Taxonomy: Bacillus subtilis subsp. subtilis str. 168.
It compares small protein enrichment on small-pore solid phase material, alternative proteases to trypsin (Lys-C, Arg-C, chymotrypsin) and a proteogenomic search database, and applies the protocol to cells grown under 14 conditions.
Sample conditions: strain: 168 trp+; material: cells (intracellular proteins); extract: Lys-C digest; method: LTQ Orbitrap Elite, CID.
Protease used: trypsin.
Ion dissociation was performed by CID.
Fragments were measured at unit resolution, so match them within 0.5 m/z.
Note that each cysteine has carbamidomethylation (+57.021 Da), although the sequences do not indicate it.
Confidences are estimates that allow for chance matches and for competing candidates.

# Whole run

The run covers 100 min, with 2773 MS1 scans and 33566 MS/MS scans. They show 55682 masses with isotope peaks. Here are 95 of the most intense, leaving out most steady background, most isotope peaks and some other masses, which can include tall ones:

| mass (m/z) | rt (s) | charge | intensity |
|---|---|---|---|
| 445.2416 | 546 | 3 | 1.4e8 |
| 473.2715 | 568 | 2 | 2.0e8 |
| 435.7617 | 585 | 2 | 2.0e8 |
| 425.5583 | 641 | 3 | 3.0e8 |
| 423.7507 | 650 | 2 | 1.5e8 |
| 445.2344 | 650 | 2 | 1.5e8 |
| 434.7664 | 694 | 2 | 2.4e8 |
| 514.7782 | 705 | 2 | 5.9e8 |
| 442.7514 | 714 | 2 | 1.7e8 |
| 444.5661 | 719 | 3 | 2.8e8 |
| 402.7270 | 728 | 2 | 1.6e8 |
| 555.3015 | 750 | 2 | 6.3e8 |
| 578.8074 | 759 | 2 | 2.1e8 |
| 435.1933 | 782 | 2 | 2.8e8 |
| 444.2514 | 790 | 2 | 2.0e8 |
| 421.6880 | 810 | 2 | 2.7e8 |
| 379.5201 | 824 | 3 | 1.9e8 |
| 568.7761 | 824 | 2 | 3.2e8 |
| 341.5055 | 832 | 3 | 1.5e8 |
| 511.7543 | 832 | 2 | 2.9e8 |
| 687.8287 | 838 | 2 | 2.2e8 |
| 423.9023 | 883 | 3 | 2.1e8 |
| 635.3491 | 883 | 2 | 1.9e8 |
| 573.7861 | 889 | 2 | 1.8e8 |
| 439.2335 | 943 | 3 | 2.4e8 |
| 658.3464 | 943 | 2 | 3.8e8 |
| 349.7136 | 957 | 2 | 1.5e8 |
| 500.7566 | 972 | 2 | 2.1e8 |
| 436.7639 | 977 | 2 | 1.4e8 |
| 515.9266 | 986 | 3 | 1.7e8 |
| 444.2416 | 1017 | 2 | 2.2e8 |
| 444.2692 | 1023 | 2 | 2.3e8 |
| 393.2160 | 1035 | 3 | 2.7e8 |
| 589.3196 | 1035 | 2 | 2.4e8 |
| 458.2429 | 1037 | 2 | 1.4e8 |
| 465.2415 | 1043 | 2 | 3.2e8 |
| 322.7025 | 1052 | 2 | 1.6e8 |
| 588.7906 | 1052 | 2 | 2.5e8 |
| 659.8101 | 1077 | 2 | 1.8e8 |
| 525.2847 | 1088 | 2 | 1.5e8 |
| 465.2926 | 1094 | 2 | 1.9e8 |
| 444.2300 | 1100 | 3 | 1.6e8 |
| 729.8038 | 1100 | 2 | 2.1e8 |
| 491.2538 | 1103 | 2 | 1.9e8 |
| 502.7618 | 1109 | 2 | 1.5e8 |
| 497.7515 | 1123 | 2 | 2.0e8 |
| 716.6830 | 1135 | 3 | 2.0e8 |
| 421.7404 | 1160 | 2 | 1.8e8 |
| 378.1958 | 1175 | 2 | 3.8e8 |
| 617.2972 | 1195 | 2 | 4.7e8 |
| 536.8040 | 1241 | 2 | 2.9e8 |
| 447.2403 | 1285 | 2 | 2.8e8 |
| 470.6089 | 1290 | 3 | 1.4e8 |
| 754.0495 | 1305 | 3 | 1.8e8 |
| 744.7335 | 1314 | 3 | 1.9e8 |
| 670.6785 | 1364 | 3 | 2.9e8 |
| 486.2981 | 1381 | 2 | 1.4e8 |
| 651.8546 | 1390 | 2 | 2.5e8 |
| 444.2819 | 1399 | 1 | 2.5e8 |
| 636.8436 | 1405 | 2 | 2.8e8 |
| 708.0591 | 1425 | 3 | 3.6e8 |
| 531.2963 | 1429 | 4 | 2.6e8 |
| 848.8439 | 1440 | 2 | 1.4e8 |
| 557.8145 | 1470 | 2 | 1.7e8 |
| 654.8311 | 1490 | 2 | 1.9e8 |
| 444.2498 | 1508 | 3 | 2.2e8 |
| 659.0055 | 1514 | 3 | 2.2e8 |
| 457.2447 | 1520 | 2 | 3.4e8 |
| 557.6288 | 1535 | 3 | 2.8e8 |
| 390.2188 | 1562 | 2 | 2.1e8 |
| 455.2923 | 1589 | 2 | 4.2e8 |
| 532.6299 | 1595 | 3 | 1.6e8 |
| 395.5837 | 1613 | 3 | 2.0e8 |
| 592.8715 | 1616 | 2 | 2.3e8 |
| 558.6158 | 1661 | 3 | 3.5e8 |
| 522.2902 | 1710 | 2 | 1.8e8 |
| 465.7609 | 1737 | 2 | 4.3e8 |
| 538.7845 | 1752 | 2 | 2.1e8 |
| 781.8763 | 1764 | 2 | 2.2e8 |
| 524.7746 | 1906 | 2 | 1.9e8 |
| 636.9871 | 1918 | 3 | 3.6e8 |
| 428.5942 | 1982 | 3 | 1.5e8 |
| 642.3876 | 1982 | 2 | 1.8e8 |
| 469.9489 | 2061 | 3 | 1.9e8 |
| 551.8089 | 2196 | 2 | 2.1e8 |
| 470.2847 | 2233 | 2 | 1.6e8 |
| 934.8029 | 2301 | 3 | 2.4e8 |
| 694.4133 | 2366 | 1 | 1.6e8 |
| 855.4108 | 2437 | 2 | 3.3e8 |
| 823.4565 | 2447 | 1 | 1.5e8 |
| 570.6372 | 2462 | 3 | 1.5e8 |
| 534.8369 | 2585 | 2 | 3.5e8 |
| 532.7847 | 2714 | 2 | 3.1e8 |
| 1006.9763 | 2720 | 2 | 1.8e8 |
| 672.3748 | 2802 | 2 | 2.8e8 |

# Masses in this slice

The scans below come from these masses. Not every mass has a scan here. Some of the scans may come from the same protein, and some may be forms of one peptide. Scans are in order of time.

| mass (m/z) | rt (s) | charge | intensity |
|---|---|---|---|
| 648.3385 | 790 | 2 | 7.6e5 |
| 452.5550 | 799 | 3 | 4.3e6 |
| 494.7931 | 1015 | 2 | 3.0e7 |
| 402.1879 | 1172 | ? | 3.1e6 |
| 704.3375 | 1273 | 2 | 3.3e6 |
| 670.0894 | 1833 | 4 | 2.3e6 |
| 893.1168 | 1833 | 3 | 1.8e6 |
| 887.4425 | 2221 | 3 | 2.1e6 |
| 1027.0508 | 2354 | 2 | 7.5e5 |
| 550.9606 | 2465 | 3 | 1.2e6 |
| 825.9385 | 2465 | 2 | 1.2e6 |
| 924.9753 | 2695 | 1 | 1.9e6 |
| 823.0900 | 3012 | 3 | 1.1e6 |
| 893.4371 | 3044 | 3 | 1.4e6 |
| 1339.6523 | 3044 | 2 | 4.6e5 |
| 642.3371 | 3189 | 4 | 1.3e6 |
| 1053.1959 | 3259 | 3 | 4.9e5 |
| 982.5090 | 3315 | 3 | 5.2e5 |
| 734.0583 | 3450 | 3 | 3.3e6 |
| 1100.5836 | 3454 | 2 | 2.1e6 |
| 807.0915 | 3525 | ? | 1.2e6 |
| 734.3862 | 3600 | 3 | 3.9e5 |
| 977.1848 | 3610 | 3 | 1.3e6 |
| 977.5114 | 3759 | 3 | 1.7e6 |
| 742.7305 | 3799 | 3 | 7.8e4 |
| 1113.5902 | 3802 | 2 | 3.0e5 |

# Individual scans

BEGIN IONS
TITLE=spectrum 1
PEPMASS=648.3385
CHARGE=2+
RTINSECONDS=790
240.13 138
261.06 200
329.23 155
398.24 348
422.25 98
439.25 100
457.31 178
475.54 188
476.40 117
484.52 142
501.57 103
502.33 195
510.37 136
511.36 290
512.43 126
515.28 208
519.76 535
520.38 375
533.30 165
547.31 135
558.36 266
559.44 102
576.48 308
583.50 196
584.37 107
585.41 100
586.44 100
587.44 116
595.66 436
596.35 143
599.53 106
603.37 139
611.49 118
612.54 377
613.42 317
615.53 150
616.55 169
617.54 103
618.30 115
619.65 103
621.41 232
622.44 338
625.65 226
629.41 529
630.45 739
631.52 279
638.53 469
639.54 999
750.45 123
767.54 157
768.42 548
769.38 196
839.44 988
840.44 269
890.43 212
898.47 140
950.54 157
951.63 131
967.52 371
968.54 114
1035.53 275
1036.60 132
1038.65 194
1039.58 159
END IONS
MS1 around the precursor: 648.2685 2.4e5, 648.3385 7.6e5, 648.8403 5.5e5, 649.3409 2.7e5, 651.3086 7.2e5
Call: no confident match

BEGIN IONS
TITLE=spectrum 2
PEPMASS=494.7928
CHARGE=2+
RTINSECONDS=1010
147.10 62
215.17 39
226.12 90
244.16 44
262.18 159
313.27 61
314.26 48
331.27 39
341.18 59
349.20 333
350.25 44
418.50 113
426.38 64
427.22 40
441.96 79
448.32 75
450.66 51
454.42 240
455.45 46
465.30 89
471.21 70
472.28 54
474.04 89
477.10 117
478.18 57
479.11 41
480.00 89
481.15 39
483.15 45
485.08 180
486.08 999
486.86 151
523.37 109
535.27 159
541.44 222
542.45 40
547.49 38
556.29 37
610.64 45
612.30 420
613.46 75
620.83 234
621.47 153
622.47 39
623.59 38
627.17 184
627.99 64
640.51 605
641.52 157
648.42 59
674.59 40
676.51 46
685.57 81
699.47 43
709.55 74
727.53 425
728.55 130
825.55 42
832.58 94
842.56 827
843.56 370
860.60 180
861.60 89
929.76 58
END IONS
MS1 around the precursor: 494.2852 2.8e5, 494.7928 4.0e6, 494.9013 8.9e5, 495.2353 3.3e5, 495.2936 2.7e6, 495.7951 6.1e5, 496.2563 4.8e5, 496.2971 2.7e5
Call: RALISVSDK
Probability: 99%
Other contenders: nothing close
Peak identities:
486.08 parent-H2O^2+
842.56 b8
640.51 b6
727.53 b7
843.56 b8 isotope
349.20 y3
454.42 b4
541.44 b5
262.18 y2
535.27 y5
641.52 b6 isotope
728.55 b7 isotope
523.37 b5-H2O
832.58 y8
448.32 y4
709.55 b7-H2O
426.38 a4
147.10 y1
313.27 a3
341.18 b3
648.42 y6
455.45 b4 isotope
244.16 y2-H2O
350.25 y3 isotope
825.55 b8-NH3
542.45 b5 isotope
331.27 y3-H2O

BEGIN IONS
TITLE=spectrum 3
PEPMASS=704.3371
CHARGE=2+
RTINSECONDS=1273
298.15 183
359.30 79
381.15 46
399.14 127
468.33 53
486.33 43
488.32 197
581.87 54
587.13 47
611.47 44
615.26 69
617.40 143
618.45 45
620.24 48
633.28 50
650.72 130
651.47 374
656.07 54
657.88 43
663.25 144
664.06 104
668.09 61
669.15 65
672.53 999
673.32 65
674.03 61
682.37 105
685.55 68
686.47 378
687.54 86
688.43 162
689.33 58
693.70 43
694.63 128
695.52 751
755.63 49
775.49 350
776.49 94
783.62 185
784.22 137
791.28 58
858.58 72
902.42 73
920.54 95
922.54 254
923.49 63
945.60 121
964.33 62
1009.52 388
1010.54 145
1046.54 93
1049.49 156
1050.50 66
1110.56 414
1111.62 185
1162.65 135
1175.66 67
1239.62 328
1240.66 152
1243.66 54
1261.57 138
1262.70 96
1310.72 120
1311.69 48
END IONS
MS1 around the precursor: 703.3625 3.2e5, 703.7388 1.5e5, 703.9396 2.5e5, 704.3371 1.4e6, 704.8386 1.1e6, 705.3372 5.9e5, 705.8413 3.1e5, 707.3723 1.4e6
Call: PAETSM(ox)SAEELVK
Probability: 99%
Other contenders: nothing close
Peak identities:
695.52 parent-H2O^2+
1110.56 y10
1009.52 y9
775.49 y7
1239.62 y11
922.54 y8
488.32 y4
1111.62 y10 isotope
298.15 b3
688.43 y6
1049.49 b10
1240.66 y11 isotope
1010.54 y9 isotope
617.40 y5
1261.57 b12
1162.65 b11
399.14 b4
1310.72 y12
1262.70 b12 isotope
920.54 b9
776.49 y7 isotope
359.30 y3
902.42 b9-H2O
615.26 b6-H2O
1050.50 b10 isotope
923.49 y8 isotope
791.28 b8
689.33 y6 isotope
656.07 y12^2+
1243.66 b12-H2O
468.33 b5-H2O
633.28 b6
1311.69 y12 isotope
620.24 y11^2+
381.15 b4-H2O
618.45 y5 isotope
486.33 b5

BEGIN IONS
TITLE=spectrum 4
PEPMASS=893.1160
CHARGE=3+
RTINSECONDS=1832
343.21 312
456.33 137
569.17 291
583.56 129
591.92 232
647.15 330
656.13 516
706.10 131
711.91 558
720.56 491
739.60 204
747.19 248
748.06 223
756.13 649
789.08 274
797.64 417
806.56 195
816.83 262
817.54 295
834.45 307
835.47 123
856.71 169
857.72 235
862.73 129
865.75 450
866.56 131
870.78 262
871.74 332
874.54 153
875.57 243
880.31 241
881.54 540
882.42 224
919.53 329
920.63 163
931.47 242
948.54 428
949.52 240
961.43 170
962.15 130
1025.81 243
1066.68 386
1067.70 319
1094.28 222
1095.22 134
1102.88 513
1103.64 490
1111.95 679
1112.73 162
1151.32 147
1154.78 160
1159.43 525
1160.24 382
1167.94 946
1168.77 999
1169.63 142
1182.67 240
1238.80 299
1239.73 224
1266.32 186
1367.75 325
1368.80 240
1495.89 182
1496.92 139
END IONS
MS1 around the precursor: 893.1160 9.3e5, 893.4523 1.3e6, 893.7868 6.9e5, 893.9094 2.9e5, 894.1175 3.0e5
Call: QSLRYGENPHQEATFYQTALPVK
Probability: 99%
Other contenders: nothing close
Peak identities:
1167.94 b20^2+ or y10
1111.95 b19^2+
756.13 b13^2+
656.13 b11^2+
720.56 b12^2+
865.75 y15^2+
948.54 b8
797.64 b14-H2O^2+
1066.68 y9
919.53 y8
1367.75 y12
1067.70 y9 isotope
343.21 y3
834.45 b7
1238.80 y11
816.83 y14^2+
1025.81 b17^2+
931.47 b8-NH3
880.31 b15^2+
1368.80 y12 isotope
949.52 b8 isotope
1182.67 b10
591.92 b10^2+
1239.73 y11 isotope
739.60 y13-H2O^2+ or y7-NH3
806.56 b14^2+
1266.32 b22^2+ or y22-H2O^2+
1495.89 y13
961.43 b16^2+
856.71 y15-H2O^2+
920.63 y8 isotope
1496.92 y13 isotope
456.33 y4
835.47 b7 isotope

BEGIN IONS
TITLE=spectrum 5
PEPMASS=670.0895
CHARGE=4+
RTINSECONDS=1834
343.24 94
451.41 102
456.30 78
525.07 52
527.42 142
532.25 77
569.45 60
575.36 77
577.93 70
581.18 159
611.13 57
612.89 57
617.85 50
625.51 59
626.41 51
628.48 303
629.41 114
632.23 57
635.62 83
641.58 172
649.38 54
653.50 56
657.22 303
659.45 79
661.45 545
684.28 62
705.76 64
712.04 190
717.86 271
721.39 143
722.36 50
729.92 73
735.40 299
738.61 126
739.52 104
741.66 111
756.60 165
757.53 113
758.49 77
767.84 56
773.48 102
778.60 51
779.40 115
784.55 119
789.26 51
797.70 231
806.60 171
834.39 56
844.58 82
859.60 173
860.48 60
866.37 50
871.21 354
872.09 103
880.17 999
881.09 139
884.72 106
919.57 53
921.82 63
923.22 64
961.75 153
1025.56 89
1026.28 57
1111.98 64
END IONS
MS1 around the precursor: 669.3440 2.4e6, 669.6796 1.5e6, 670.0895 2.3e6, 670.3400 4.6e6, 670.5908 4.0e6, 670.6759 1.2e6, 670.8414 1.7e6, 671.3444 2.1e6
The same neutral mass as scan 4, at another charge and at about the same time. Shared peaks include that scan's b7, b14^2+, b15^2+, b16^2+, b17^2+, y3, y4 and y8.
Call: QSLRYGENPHQEATFYQTALPVK
Probability: 99%
Other contenders: nothing close
Peak identities:
880.17 b15^2+
871.21 b15-H2O^2+
628.48 y6
717.86 b18^3+
797.70 b14-H2O^2+
641.58 b16^3+
806.60 b14^2+
756.60 y7
961.75 b16^2+
527.42 y5
779.40 b20^3+
629.41 y6 isotope
741.66 b19^3+
343.24 y3
1025.56 b17^2+
844.58 b22^3+ or y22-H2O^3+
456.30 y4
834.39 b7
919.57 y8

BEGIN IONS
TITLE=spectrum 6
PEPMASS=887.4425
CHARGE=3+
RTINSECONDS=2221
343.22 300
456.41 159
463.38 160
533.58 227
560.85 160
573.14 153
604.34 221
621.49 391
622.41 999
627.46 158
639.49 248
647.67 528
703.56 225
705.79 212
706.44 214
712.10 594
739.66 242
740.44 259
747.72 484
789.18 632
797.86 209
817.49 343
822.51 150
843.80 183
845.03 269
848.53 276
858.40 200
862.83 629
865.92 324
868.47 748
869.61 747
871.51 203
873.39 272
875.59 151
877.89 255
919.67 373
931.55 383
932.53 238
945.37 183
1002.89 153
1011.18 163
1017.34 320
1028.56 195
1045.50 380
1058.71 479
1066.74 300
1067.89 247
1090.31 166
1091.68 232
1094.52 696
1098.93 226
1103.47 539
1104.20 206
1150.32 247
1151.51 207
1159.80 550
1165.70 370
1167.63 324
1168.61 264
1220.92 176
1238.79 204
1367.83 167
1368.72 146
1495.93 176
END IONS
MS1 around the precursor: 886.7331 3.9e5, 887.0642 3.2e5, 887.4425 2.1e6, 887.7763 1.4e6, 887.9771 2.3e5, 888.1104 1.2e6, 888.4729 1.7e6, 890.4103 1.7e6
Relative to scan 4, this peptide measures about 17.02 Da lighter. Recurring here: scan 4's y3, y4, y8, y9, y11, y12, y13 and y15^2+. Shifted by that mass, divided by the ion's charge: scan 4's b7 to 817.49, b8 to 931.55, b10 to 1165.70, b11^2+ to 647.67, b12^2+ to 712.10.
Call: (pyro)-QSLRYGENPHQEATFYQTALPVK
Probability: 99%
Other contenders: nothing close
Peak identities:
789.18 b14-H2O^2+
712.10 b12^2+
1159.80 b20^2+
1103.47 b19^2+
647.67 b11^2+
747.72 b13^2+
1058.71 b18-H2O^2+
931.55 b8
919.67 y8
1165.70 b10
817.49 b7
1167.63 y10
865.92 y15^2+
1017.34 b17^2+
1066.74 y9
343.22 y3
1168.61 y10 isotope
932.53 b8 isotope
797.86 b14^2+
1238.79 y11
871.51 b15^2+
1028.56 b9
1495.93 y13
1367.83 y12
456.41 y4
1368.72 y12 isotope

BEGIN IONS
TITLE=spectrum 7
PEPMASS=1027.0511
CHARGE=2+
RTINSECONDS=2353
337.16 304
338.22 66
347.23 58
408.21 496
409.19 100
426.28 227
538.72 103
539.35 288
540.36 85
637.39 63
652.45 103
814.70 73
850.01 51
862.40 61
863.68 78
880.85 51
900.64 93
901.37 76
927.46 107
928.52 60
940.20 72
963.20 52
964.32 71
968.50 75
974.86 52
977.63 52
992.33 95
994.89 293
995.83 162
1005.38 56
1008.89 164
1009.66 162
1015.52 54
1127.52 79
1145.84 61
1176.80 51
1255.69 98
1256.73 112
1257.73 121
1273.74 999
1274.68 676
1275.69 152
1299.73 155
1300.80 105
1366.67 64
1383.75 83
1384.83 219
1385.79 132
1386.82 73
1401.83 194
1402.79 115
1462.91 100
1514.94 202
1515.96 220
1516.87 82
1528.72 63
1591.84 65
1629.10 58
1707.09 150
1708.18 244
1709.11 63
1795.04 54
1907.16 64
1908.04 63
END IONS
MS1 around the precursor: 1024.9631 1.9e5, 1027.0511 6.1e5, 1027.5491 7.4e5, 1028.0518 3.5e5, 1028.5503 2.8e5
Call: (+26)-AGVTAIIQPGGSIRDEDSIK
Probability: 90%
Other contenders: nothing close
Peak identities:
1273.74 y12
1274.68 y12 isotope
408.21 b5-H2O
337.16 b4-H2O
539.35 b6
426.28 b5
1515.96 y14 isotope
1384.83 y13-NH3
1514.94 y14
1401.83 y13
1707.09 b17
1385.79 y13-NH3 isotope
1402.79 y13 isotope
1256.73 y12-NH3
652.45 b7
409.19 b5-H2O isotope
1462.91 b15
1255.69 y12-H2O
900.64 y17^2+
540.36 b6 isotope
1383.75 y13-H2O
814.70 y15^2+
1591.84 b16
1907.16 b19
637.39 y12^2+
1908.04 b19 isotope
862.40 y7
347.23 y3
1176.80 y11
850.01 y16^2+

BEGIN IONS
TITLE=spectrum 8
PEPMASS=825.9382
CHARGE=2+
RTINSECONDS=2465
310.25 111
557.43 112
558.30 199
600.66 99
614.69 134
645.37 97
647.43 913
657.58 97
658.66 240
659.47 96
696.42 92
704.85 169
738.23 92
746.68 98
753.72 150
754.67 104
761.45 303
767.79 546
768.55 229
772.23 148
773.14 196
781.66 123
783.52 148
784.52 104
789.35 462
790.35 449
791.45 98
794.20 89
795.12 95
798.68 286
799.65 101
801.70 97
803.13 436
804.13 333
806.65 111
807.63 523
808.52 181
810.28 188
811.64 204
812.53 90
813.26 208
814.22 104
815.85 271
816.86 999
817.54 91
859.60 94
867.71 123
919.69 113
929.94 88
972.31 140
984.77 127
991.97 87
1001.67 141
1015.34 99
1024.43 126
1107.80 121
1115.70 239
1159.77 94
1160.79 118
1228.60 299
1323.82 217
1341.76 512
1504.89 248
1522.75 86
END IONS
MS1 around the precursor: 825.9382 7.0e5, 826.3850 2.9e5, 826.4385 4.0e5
Call: EIDTGSELRNILYK
Probability: 99%
Other contenders: nothing close
Peak identities:
816.86 parent-H2O^2+
647.43 y11^2+
1341.76 b12
761.45 y13^2+
1228.60 b11
1504.89 b13
1115.70 b10
1323.82 b12-H2O
704.85 y12^2+
1001.67 b9
919.69 y7
310.25 y2
806.65 y6

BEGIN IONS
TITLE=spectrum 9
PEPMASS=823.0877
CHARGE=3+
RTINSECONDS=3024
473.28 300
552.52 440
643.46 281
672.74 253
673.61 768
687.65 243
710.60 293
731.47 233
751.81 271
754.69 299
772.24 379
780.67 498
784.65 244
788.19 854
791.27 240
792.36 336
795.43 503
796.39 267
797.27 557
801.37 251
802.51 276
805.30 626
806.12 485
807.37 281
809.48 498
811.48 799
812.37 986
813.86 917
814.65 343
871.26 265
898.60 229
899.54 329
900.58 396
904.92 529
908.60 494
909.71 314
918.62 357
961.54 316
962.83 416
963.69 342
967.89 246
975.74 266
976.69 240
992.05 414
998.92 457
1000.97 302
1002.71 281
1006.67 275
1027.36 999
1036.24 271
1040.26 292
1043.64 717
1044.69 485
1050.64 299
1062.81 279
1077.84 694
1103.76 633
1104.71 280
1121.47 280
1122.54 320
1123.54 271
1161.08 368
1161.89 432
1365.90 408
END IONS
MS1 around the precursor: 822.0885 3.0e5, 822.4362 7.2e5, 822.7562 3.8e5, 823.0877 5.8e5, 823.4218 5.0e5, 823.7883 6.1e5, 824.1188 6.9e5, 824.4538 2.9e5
Call: NHQDVTVIVDPADYSPVLN(deam)QIK via the M+1 peak
Probability: 25%
Other contenders: N(deam)HQDVTVIVDPADYSPVLN(deam)QIK [15%]; NHQ(deam)DVTVIVDPADYSPVLN(deam)QIK [10%]; N(deam)HQDVTVIVDPADYSPVLNQ(deam)IK [10%]
Peak identities (first sequence):
812.37 y7
673.61 y12^2+
780.67 y14^2+
899.54 y8
1040.26 b19^2+
1121.47 b10
1062.81 y9
1006.67 b9
784.65 b14^2+

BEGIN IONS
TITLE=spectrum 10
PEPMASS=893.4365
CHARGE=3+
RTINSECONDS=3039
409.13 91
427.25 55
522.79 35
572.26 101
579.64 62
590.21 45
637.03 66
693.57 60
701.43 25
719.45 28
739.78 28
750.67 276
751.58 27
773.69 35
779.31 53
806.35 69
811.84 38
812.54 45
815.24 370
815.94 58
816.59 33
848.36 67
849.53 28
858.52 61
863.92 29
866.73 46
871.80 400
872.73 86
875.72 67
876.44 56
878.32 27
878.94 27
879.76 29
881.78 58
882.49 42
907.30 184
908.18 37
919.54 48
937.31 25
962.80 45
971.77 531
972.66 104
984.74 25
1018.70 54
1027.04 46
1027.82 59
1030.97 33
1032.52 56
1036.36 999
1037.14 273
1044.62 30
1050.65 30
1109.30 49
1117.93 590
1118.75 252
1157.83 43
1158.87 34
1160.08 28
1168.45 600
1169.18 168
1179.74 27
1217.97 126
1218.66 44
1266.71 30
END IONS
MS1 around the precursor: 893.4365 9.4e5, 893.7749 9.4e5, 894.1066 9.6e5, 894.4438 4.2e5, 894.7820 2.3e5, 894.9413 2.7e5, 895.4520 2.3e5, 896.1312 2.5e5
Call: EDVTYEEAIENIDIGGPGMLRAASK
Probability: 99%
Other contenders: nothing close
Peak identities:
1036.36 y20^2+
1168.45 y22^2+
1117.93 y21^2+
971.77 y19^2+
871.80 y17^2+
815.24 y16^2+
750.67 y15^2+
907.30 y18^2+
1217.97 y23^2+
848.36 b7-H2O
637.03 y13^2+
693.57 y14^2+
1032.52 b9-H2O
427.25 b4-H2O
1050.65 b9
1044.62 y11
849.53 b7-H2O isotope
937.31 b8

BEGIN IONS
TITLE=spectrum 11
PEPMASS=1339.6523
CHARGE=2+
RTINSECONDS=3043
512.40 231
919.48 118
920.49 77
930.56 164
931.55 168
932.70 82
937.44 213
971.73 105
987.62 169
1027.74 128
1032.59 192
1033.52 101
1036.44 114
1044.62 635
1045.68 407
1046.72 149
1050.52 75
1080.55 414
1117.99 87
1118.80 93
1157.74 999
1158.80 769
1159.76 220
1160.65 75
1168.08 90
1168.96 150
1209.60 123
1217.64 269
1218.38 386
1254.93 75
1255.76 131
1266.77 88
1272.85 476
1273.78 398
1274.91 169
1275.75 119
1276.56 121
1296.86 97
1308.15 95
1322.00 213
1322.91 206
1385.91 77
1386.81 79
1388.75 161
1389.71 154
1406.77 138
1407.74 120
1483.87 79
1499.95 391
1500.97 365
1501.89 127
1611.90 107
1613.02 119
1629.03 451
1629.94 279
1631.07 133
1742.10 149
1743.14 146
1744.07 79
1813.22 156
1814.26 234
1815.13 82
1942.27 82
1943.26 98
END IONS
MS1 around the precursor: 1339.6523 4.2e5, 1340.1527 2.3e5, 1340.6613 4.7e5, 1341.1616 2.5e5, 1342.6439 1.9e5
Same neutral mass as scan 10, in a different charge state and at about the same time. The peaks in common include that scan's b8, b9, y11, y19^2+, y20^2+, y22^2+ and y23^2+.
Call: EDVTYEEAIENIDIGGPGMLRAASK
Probability: 99%
Other contenders: nothing close
Peak identities:
1157.74 y12
1158.80 y12 isotope
1044.62 y11
1272.85 y13
1629.03 y16
1045.68 y11 isotope
1273.78 y13 isotope
1499.95 y15
1500.97 y15 isotope
1629.94 y16 isotope
1217.64 y23^2+
937.44 b8
1032.59 b9-H2O
987.62 y10
930.56 y9
1388.75 b12-H2O
1742.10 y17
1743.14 y17 isotope
1406.77 b12
1255.76 y13-NH3
1276.56 b11-NH3
1407.74 b12 isotope
1613.02 y16-NH3 isotope
919.48 b8-H2O
1036.44 y20^2+
1611.90 y16-NH3
971.73 y19^2+
1033.52 b9-H2O isotope
1168.08 y22^2+
1386.81 y14 isotope
920.49 b8-H2O isotope
1385.91 y14
1254.93 y13-H2O
1050.52 b9

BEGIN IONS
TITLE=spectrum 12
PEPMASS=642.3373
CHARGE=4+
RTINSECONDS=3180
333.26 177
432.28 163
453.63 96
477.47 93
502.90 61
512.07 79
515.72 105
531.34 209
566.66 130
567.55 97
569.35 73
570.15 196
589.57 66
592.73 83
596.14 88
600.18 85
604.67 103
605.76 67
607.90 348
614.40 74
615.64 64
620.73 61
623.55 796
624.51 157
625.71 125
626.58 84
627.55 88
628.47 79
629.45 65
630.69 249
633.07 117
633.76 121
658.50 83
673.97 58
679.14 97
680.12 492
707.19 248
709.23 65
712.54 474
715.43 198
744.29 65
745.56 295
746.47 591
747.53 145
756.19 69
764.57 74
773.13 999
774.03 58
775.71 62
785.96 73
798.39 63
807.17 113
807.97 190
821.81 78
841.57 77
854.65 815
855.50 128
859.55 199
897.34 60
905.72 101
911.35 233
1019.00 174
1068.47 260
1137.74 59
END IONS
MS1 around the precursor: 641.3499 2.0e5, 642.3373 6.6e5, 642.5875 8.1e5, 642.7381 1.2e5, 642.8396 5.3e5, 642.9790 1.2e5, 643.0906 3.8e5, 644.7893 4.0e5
Call: VFRHTAAYDALIADYLTNVVGEK
Probability: 99%
Other contenders: nothing close
Peak identities:
773.13 b14^2+
854.65 b15^2+
623.55 b11^2+
746.47 y7
680.12 b12^2+
712.54 b6
607.90 b16^3+
911.35 b16^2+
531.34 y5
859.55 y8
715.43 b13^2+
333.26 y3
432.28 y4
747.53 y7 isotope
477.47 b13^3+
512.07 y9^2+
841.57 y8-H2O
614.40 b11-H2O^2+
569.35 y10^2+

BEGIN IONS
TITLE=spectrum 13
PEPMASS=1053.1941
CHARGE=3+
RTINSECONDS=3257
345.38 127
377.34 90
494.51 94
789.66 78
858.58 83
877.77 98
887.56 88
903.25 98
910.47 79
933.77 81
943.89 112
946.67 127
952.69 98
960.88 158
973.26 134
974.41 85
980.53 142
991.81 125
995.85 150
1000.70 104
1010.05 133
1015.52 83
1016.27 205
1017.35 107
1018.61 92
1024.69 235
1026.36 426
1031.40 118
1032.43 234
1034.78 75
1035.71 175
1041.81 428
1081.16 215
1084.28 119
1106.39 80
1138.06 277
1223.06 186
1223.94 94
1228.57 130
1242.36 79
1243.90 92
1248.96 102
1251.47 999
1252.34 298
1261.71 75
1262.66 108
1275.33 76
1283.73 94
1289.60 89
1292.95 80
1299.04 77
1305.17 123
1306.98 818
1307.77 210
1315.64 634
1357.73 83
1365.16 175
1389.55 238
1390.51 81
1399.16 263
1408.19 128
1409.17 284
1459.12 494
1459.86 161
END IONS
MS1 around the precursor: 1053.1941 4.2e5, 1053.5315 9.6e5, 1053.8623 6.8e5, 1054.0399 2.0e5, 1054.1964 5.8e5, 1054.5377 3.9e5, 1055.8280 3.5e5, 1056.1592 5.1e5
Call: QLTSVQGGLLIQDLDM(ox)HGFDDAEISIPTK
Probability: 98%
Other contenders: nothing close
Peak identities:
1251.47 y23^2+
1306.98 b24^2+
1315.64 y24^2+
1459.12 y27^2+
1024.69 y18^2+
1081.16 y19^2+
1223.06 y22^2+
1035.71 b19^2+
1365.16 y25^2+
960.88 y17^2+
980.53 b10-NH3
1408.19 y26^2+
345.38 y3
903.25 y16^2+
858.58 y8
933.77 b17^2+
910.47 y25^3+

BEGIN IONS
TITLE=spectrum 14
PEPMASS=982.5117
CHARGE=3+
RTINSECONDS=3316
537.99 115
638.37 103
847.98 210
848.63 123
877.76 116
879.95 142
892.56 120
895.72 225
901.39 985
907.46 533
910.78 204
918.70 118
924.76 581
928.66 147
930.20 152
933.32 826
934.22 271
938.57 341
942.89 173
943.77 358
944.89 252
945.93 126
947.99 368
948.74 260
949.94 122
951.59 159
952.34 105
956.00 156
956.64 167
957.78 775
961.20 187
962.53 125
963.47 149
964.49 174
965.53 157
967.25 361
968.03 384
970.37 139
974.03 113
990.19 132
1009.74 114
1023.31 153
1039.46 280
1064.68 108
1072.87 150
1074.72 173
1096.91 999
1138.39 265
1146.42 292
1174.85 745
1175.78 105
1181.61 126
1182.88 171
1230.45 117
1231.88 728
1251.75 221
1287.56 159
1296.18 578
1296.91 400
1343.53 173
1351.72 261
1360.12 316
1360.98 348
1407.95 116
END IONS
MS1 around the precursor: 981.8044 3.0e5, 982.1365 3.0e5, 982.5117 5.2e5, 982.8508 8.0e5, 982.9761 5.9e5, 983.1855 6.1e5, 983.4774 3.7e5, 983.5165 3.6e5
Call: LLQENGVDVIGISEVTGFPEIM(ox)DGRLK
Probability: 99%
Other contenders: nothing close
Peak identities:
1096.91 y20^2+
933.32 y17^2+
1174.85 y22^2+
1231.88 y23^2+
1296.18 y24^2+
907.46 y25^3+
1360.12 y25^2+
1146.42 y21^2+
1039.46 y19^2+
1251.75 b12
847.98 y15^2+
1074.72 y9
1343.53 b25^2+
537.99 y9^2+
638.37 b6-NH3

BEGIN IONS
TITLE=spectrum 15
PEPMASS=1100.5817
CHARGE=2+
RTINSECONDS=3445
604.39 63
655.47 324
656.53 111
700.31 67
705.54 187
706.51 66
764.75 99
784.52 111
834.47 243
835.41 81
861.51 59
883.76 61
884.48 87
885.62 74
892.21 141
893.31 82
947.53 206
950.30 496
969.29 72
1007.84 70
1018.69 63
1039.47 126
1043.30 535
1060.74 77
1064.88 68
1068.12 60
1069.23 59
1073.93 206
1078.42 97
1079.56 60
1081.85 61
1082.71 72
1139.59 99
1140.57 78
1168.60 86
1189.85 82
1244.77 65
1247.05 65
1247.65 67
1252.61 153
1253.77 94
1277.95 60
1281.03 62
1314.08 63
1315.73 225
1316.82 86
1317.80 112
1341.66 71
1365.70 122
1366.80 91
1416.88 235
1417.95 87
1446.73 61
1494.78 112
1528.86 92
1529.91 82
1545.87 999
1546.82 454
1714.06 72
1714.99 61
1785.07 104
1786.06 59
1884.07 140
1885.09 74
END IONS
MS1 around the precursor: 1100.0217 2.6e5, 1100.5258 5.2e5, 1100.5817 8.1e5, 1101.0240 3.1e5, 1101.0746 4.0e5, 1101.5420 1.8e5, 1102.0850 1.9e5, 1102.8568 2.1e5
Call: DADAAVQIVREFTEPAAVAVK
Probability: 99%
Other contenders: nothing close
Peak identities:
1545.87 b14
1043.30 y20^2+
950.30 y18^2+
1546.82 b14 isotope
655.47 y7
1416.88 y13
1315.73 b12
1884.07 b18
1317.80 y12
656.53 y7 isotope
784.52 b8 or y8
1785.07 b17
1528.86 b14-NH3
1417.95 y13 isotope
1316.82 b12 isotope
1168.60 b11
1529.91 y14
885.62 y9
1885.09 b18 isotope
1714.06 b16
1007.84 y19^2+
1714.99 b16 isotope
1786.06 b17 isotope

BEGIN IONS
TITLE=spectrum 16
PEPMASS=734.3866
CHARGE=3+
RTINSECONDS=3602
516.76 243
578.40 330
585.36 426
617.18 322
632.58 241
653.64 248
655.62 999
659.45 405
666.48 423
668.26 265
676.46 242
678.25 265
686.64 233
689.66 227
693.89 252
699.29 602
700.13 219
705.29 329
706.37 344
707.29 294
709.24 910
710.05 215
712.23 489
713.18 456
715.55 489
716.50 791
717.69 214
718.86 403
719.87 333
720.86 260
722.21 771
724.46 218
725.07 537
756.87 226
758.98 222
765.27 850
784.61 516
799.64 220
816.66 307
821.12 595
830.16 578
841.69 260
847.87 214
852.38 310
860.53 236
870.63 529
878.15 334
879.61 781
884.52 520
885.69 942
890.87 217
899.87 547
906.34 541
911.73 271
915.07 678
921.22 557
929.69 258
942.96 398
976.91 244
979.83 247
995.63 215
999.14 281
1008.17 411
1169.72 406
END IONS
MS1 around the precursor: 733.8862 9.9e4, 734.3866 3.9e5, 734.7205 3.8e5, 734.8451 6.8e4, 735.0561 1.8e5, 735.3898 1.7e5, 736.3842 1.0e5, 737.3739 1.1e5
Against scan 15, the neutral mass is about 0.99 Da heavier. Shared peaks include that scan's y7, y9 and y19^2+.
Call: DADAAVQ(deam)IVREFTEPAAVAVK
Probability: 95%
Other contenders: nothing close
Peak identities:
655.62 y7
885.69 y9
709.24 y13^2+
879.61 y16^2+
915.07 y17^2+
830.16 y15^2+
884.52 b9
784.61 y8
585.36 b11^2+
1008.17 y19^2+
1169.72 b11
942.96 b18^2+
999.14 y19-H2O^2+

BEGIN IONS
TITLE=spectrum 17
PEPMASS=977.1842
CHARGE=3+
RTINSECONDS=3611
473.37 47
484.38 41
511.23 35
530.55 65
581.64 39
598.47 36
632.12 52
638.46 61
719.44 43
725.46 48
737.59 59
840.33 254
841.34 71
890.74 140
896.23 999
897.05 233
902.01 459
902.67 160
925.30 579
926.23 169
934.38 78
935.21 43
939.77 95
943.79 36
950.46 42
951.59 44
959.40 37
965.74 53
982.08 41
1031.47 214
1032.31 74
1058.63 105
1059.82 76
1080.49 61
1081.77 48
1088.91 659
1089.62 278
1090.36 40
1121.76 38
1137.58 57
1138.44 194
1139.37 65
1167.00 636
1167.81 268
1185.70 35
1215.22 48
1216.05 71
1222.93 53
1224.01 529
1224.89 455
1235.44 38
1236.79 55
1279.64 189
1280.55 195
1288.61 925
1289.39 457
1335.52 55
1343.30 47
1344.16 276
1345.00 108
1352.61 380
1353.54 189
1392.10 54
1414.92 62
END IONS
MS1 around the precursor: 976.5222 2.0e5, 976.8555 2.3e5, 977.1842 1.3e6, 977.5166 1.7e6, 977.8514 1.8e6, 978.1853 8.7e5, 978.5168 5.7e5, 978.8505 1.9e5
Compared with scan 14, the neutral mass is about 15.98 Da lighter. Shifted by that mass, divided by the ion's charge: that scan's y9 to 1058.63, y15^2+ to 840.33, y17^2+ to 925.30, y19^2+ to 1031.47, y20^2+ to 1088.91.
Call: LLQENGVDVIGISEVTGFPEIMDGRLK
Probability: 99%
Other contenders: nothing close
Peak identities:
896.23 y16^2+
1288.61 y24^2+
1088.91 y20^2+
1167.00 y22^2+
925.30 y17^2+
1224.01 y23^2+
902.01 y25^3+
1352.61 y25^2+
840.33 y15^2+
1031.47 y19^2+
1138.44 y21^2+ or b11
1279.64 y24-NH3^2+ or y24-H2O^2+
1058.63 y9
939.77 y26^3+
1059.82 y9 isotope
1081.77 b10
473.37 y4
719.44 y6
950.46 b9-H2O
484.38 b4
598.47 b5

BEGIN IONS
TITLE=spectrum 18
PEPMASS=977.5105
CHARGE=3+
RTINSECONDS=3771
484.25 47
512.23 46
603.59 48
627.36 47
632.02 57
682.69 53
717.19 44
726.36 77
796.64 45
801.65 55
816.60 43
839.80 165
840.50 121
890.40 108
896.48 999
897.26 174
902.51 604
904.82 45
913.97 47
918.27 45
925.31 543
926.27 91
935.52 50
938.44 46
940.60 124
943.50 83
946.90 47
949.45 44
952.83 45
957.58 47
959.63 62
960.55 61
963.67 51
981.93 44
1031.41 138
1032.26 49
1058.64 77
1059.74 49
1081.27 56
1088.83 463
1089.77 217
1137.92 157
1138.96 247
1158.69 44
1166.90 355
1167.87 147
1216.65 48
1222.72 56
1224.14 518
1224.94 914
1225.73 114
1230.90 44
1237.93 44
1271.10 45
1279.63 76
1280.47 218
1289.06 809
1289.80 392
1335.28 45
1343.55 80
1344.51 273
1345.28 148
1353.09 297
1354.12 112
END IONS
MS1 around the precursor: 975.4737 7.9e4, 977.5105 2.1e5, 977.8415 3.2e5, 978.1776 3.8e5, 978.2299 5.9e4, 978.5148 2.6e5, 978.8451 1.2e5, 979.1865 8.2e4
Call: LLQEN(deam)GVN(deam)VIGISEVTGFPEIMDGRLK
Probability: 40%
Other contenders: nothing close
Peak identities:
896.48 y16^2+
1289.06 y24^2+
902.51 y25^3+
925.31 y17^2+
1224.14 y23^2+
1088.83 y20^2+
1166.90 y22^2+
1353.09 y25^2+
839.80 y15^2+
1137.92 y21^2+
1031.41 y19^2+
943.50 y8-H2O
1058.64 y9
632.02 y11^2+
1059.74 y9 isotope
484.25 b4
796.64 y14^2+

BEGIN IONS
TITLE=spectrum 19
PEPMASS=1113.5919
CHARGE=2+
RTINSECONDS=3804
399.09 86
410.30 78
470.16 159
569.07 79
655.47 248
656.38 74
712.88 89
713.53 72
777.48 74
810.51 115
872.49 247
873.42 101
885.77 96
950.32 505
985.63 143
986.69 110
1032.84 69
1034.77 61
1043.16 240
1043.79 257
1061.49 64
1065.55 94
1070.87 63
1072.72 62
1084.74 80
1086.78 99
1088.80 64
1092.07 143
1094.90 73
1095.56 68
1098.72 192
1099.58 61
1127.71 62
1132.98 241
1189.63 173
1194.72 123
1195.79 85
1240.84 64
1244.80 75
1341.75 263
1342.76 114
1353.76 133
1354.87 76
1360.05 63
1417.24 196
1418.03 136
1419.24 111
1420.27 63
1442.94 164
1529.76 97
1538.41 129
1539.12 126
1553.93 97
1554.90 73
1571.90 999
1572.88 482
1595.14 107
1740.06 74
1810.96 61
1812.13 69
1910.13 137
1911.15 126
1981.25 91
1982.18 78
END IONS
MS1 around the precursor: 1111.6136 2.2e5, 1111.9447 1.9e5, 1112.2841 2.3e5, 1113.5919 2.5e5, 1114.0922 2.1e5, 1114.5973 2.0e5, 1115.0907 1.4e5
Relative to scan 15, the neutral mass is about 26.02 Da heavier. Recurring here: that scan's y7, y9, y18^2+ and y20^2+. Moved by the same mass: that scan's b11 to 1194.72, b12 to 1341.75, b14 to 1571.90, b17 to 1810.96, b18 to 1910.13.
Call: (+26)-DADAAVQIVREFTEPAAVAVK
Probability: 90%
Other contenders: nothing close
Peak identities:
1571.90 b14
950.32 y18^2+
1572.88 b14 isotope
1341.75 b12
655.47 y7
1043.16 y20^2+
1442.94 b13
470.16 b5
1910.13 b18
1911.15 b18 isotope
1194.72 b11
810.51 b8
1342.76 b12 isotope
1553.93 b14-H2O
885.77 y9
1065.55 b10
1195.79 b11 isotope
656.38 y7 isotope
1032.84 y10
1812.13 b17 isotope
1810.96 b17

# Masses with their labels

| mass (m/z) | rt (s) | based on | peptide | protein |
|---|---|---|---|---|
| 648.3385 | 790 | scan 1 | unassigned | - |
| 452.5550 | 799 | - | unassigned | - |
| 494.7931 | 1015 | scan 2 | RALISVSDK | purH |
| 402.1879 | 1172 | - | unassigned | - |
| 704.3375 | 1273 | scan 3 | PAETSM(ox)SAEELVK | yjoA |
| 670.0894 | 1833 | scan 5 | QSLRYGENPHQEATFYQTALPVK | purH |
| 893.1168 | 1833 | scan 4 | QSLRYGENPHQEATFYQTALPVK | purH |
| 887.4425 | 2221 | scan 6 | (pyro)-QSLRYGENPHQEATFYQTALPVK | purH |
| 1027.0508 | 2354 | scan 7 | (+26)-AGVTAIIQPGGSIRDEDSIK | purH |
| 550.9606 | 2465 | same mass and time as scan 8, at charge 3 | EIDTGSELRNILYK | htrA |
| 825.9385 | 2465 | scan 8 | EIDTGSELRNILYK | htrA |
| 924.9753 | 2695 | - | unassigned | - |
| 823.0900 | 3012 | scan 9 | NHQDVTVIVDPADYSPVLN(deam)QIK via the M+1 peak (only a guess) | purH, if the peptide is right |
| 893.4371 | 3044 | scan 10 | EDVTYEEAIENIDIGGPGMLRAASK | purH |
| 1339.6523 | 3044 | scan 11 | EDVTYEEAIENIDIGGPGMLRAASK | purH |
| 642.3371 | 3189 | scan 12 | VFRHTAAYDALIADYLTNVVGEK | purH |
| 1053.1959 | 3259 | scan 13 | QLTSVQGGLLIQDLDM(ox)HGFDDAEISIPTK | purH |
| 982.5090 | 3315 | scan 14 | LLQENGVDVIGISEVTGFPEIM(ox)DGRLK | purH |
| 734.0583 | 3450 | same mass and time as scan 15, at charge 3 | DADAAVQIVREFTEPAAVAVK | purH |
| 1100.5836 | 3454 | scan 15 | DADAAVQIVREFTEPAAVAVK | purH |
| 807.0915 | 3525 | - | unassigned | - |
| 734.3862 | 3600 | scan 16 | DADAAVQ(deam)IVREFTEPAAVAVK | purH |
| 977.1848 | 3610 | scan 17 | LLQENGVDVIGISEVTGFPEIMDGRLK | purH |
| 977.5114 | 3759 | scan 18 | LLQEN(deam)GVN(deam)VIGISEVTGFPEIMDGRLK (only a guess) | a variant or close relative of purH, if the peptide is right |
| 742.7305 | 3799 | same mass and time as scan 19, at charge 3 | (+26)-DADAAVQIVREFTEPAAVAVK | purH |
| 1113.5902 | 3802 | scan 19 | (+26)-DADAAVQIVREFTEPAAVAVK | purH |

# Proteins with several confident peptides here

- Scans 2, 4, 5, 6, 7, 10, 11, 12, 13, 14, 15, 16, 17 and 19: 8 peptides of Bifunctional purine biosynthesis protein PurH (purH, P12048). These scans cover residues 5-13, 39-65, 113-137, 176-198, 211-233, 254-274, 364-392 and 474-493 of its 512 residues. Scans 9 and 18 may belong here too.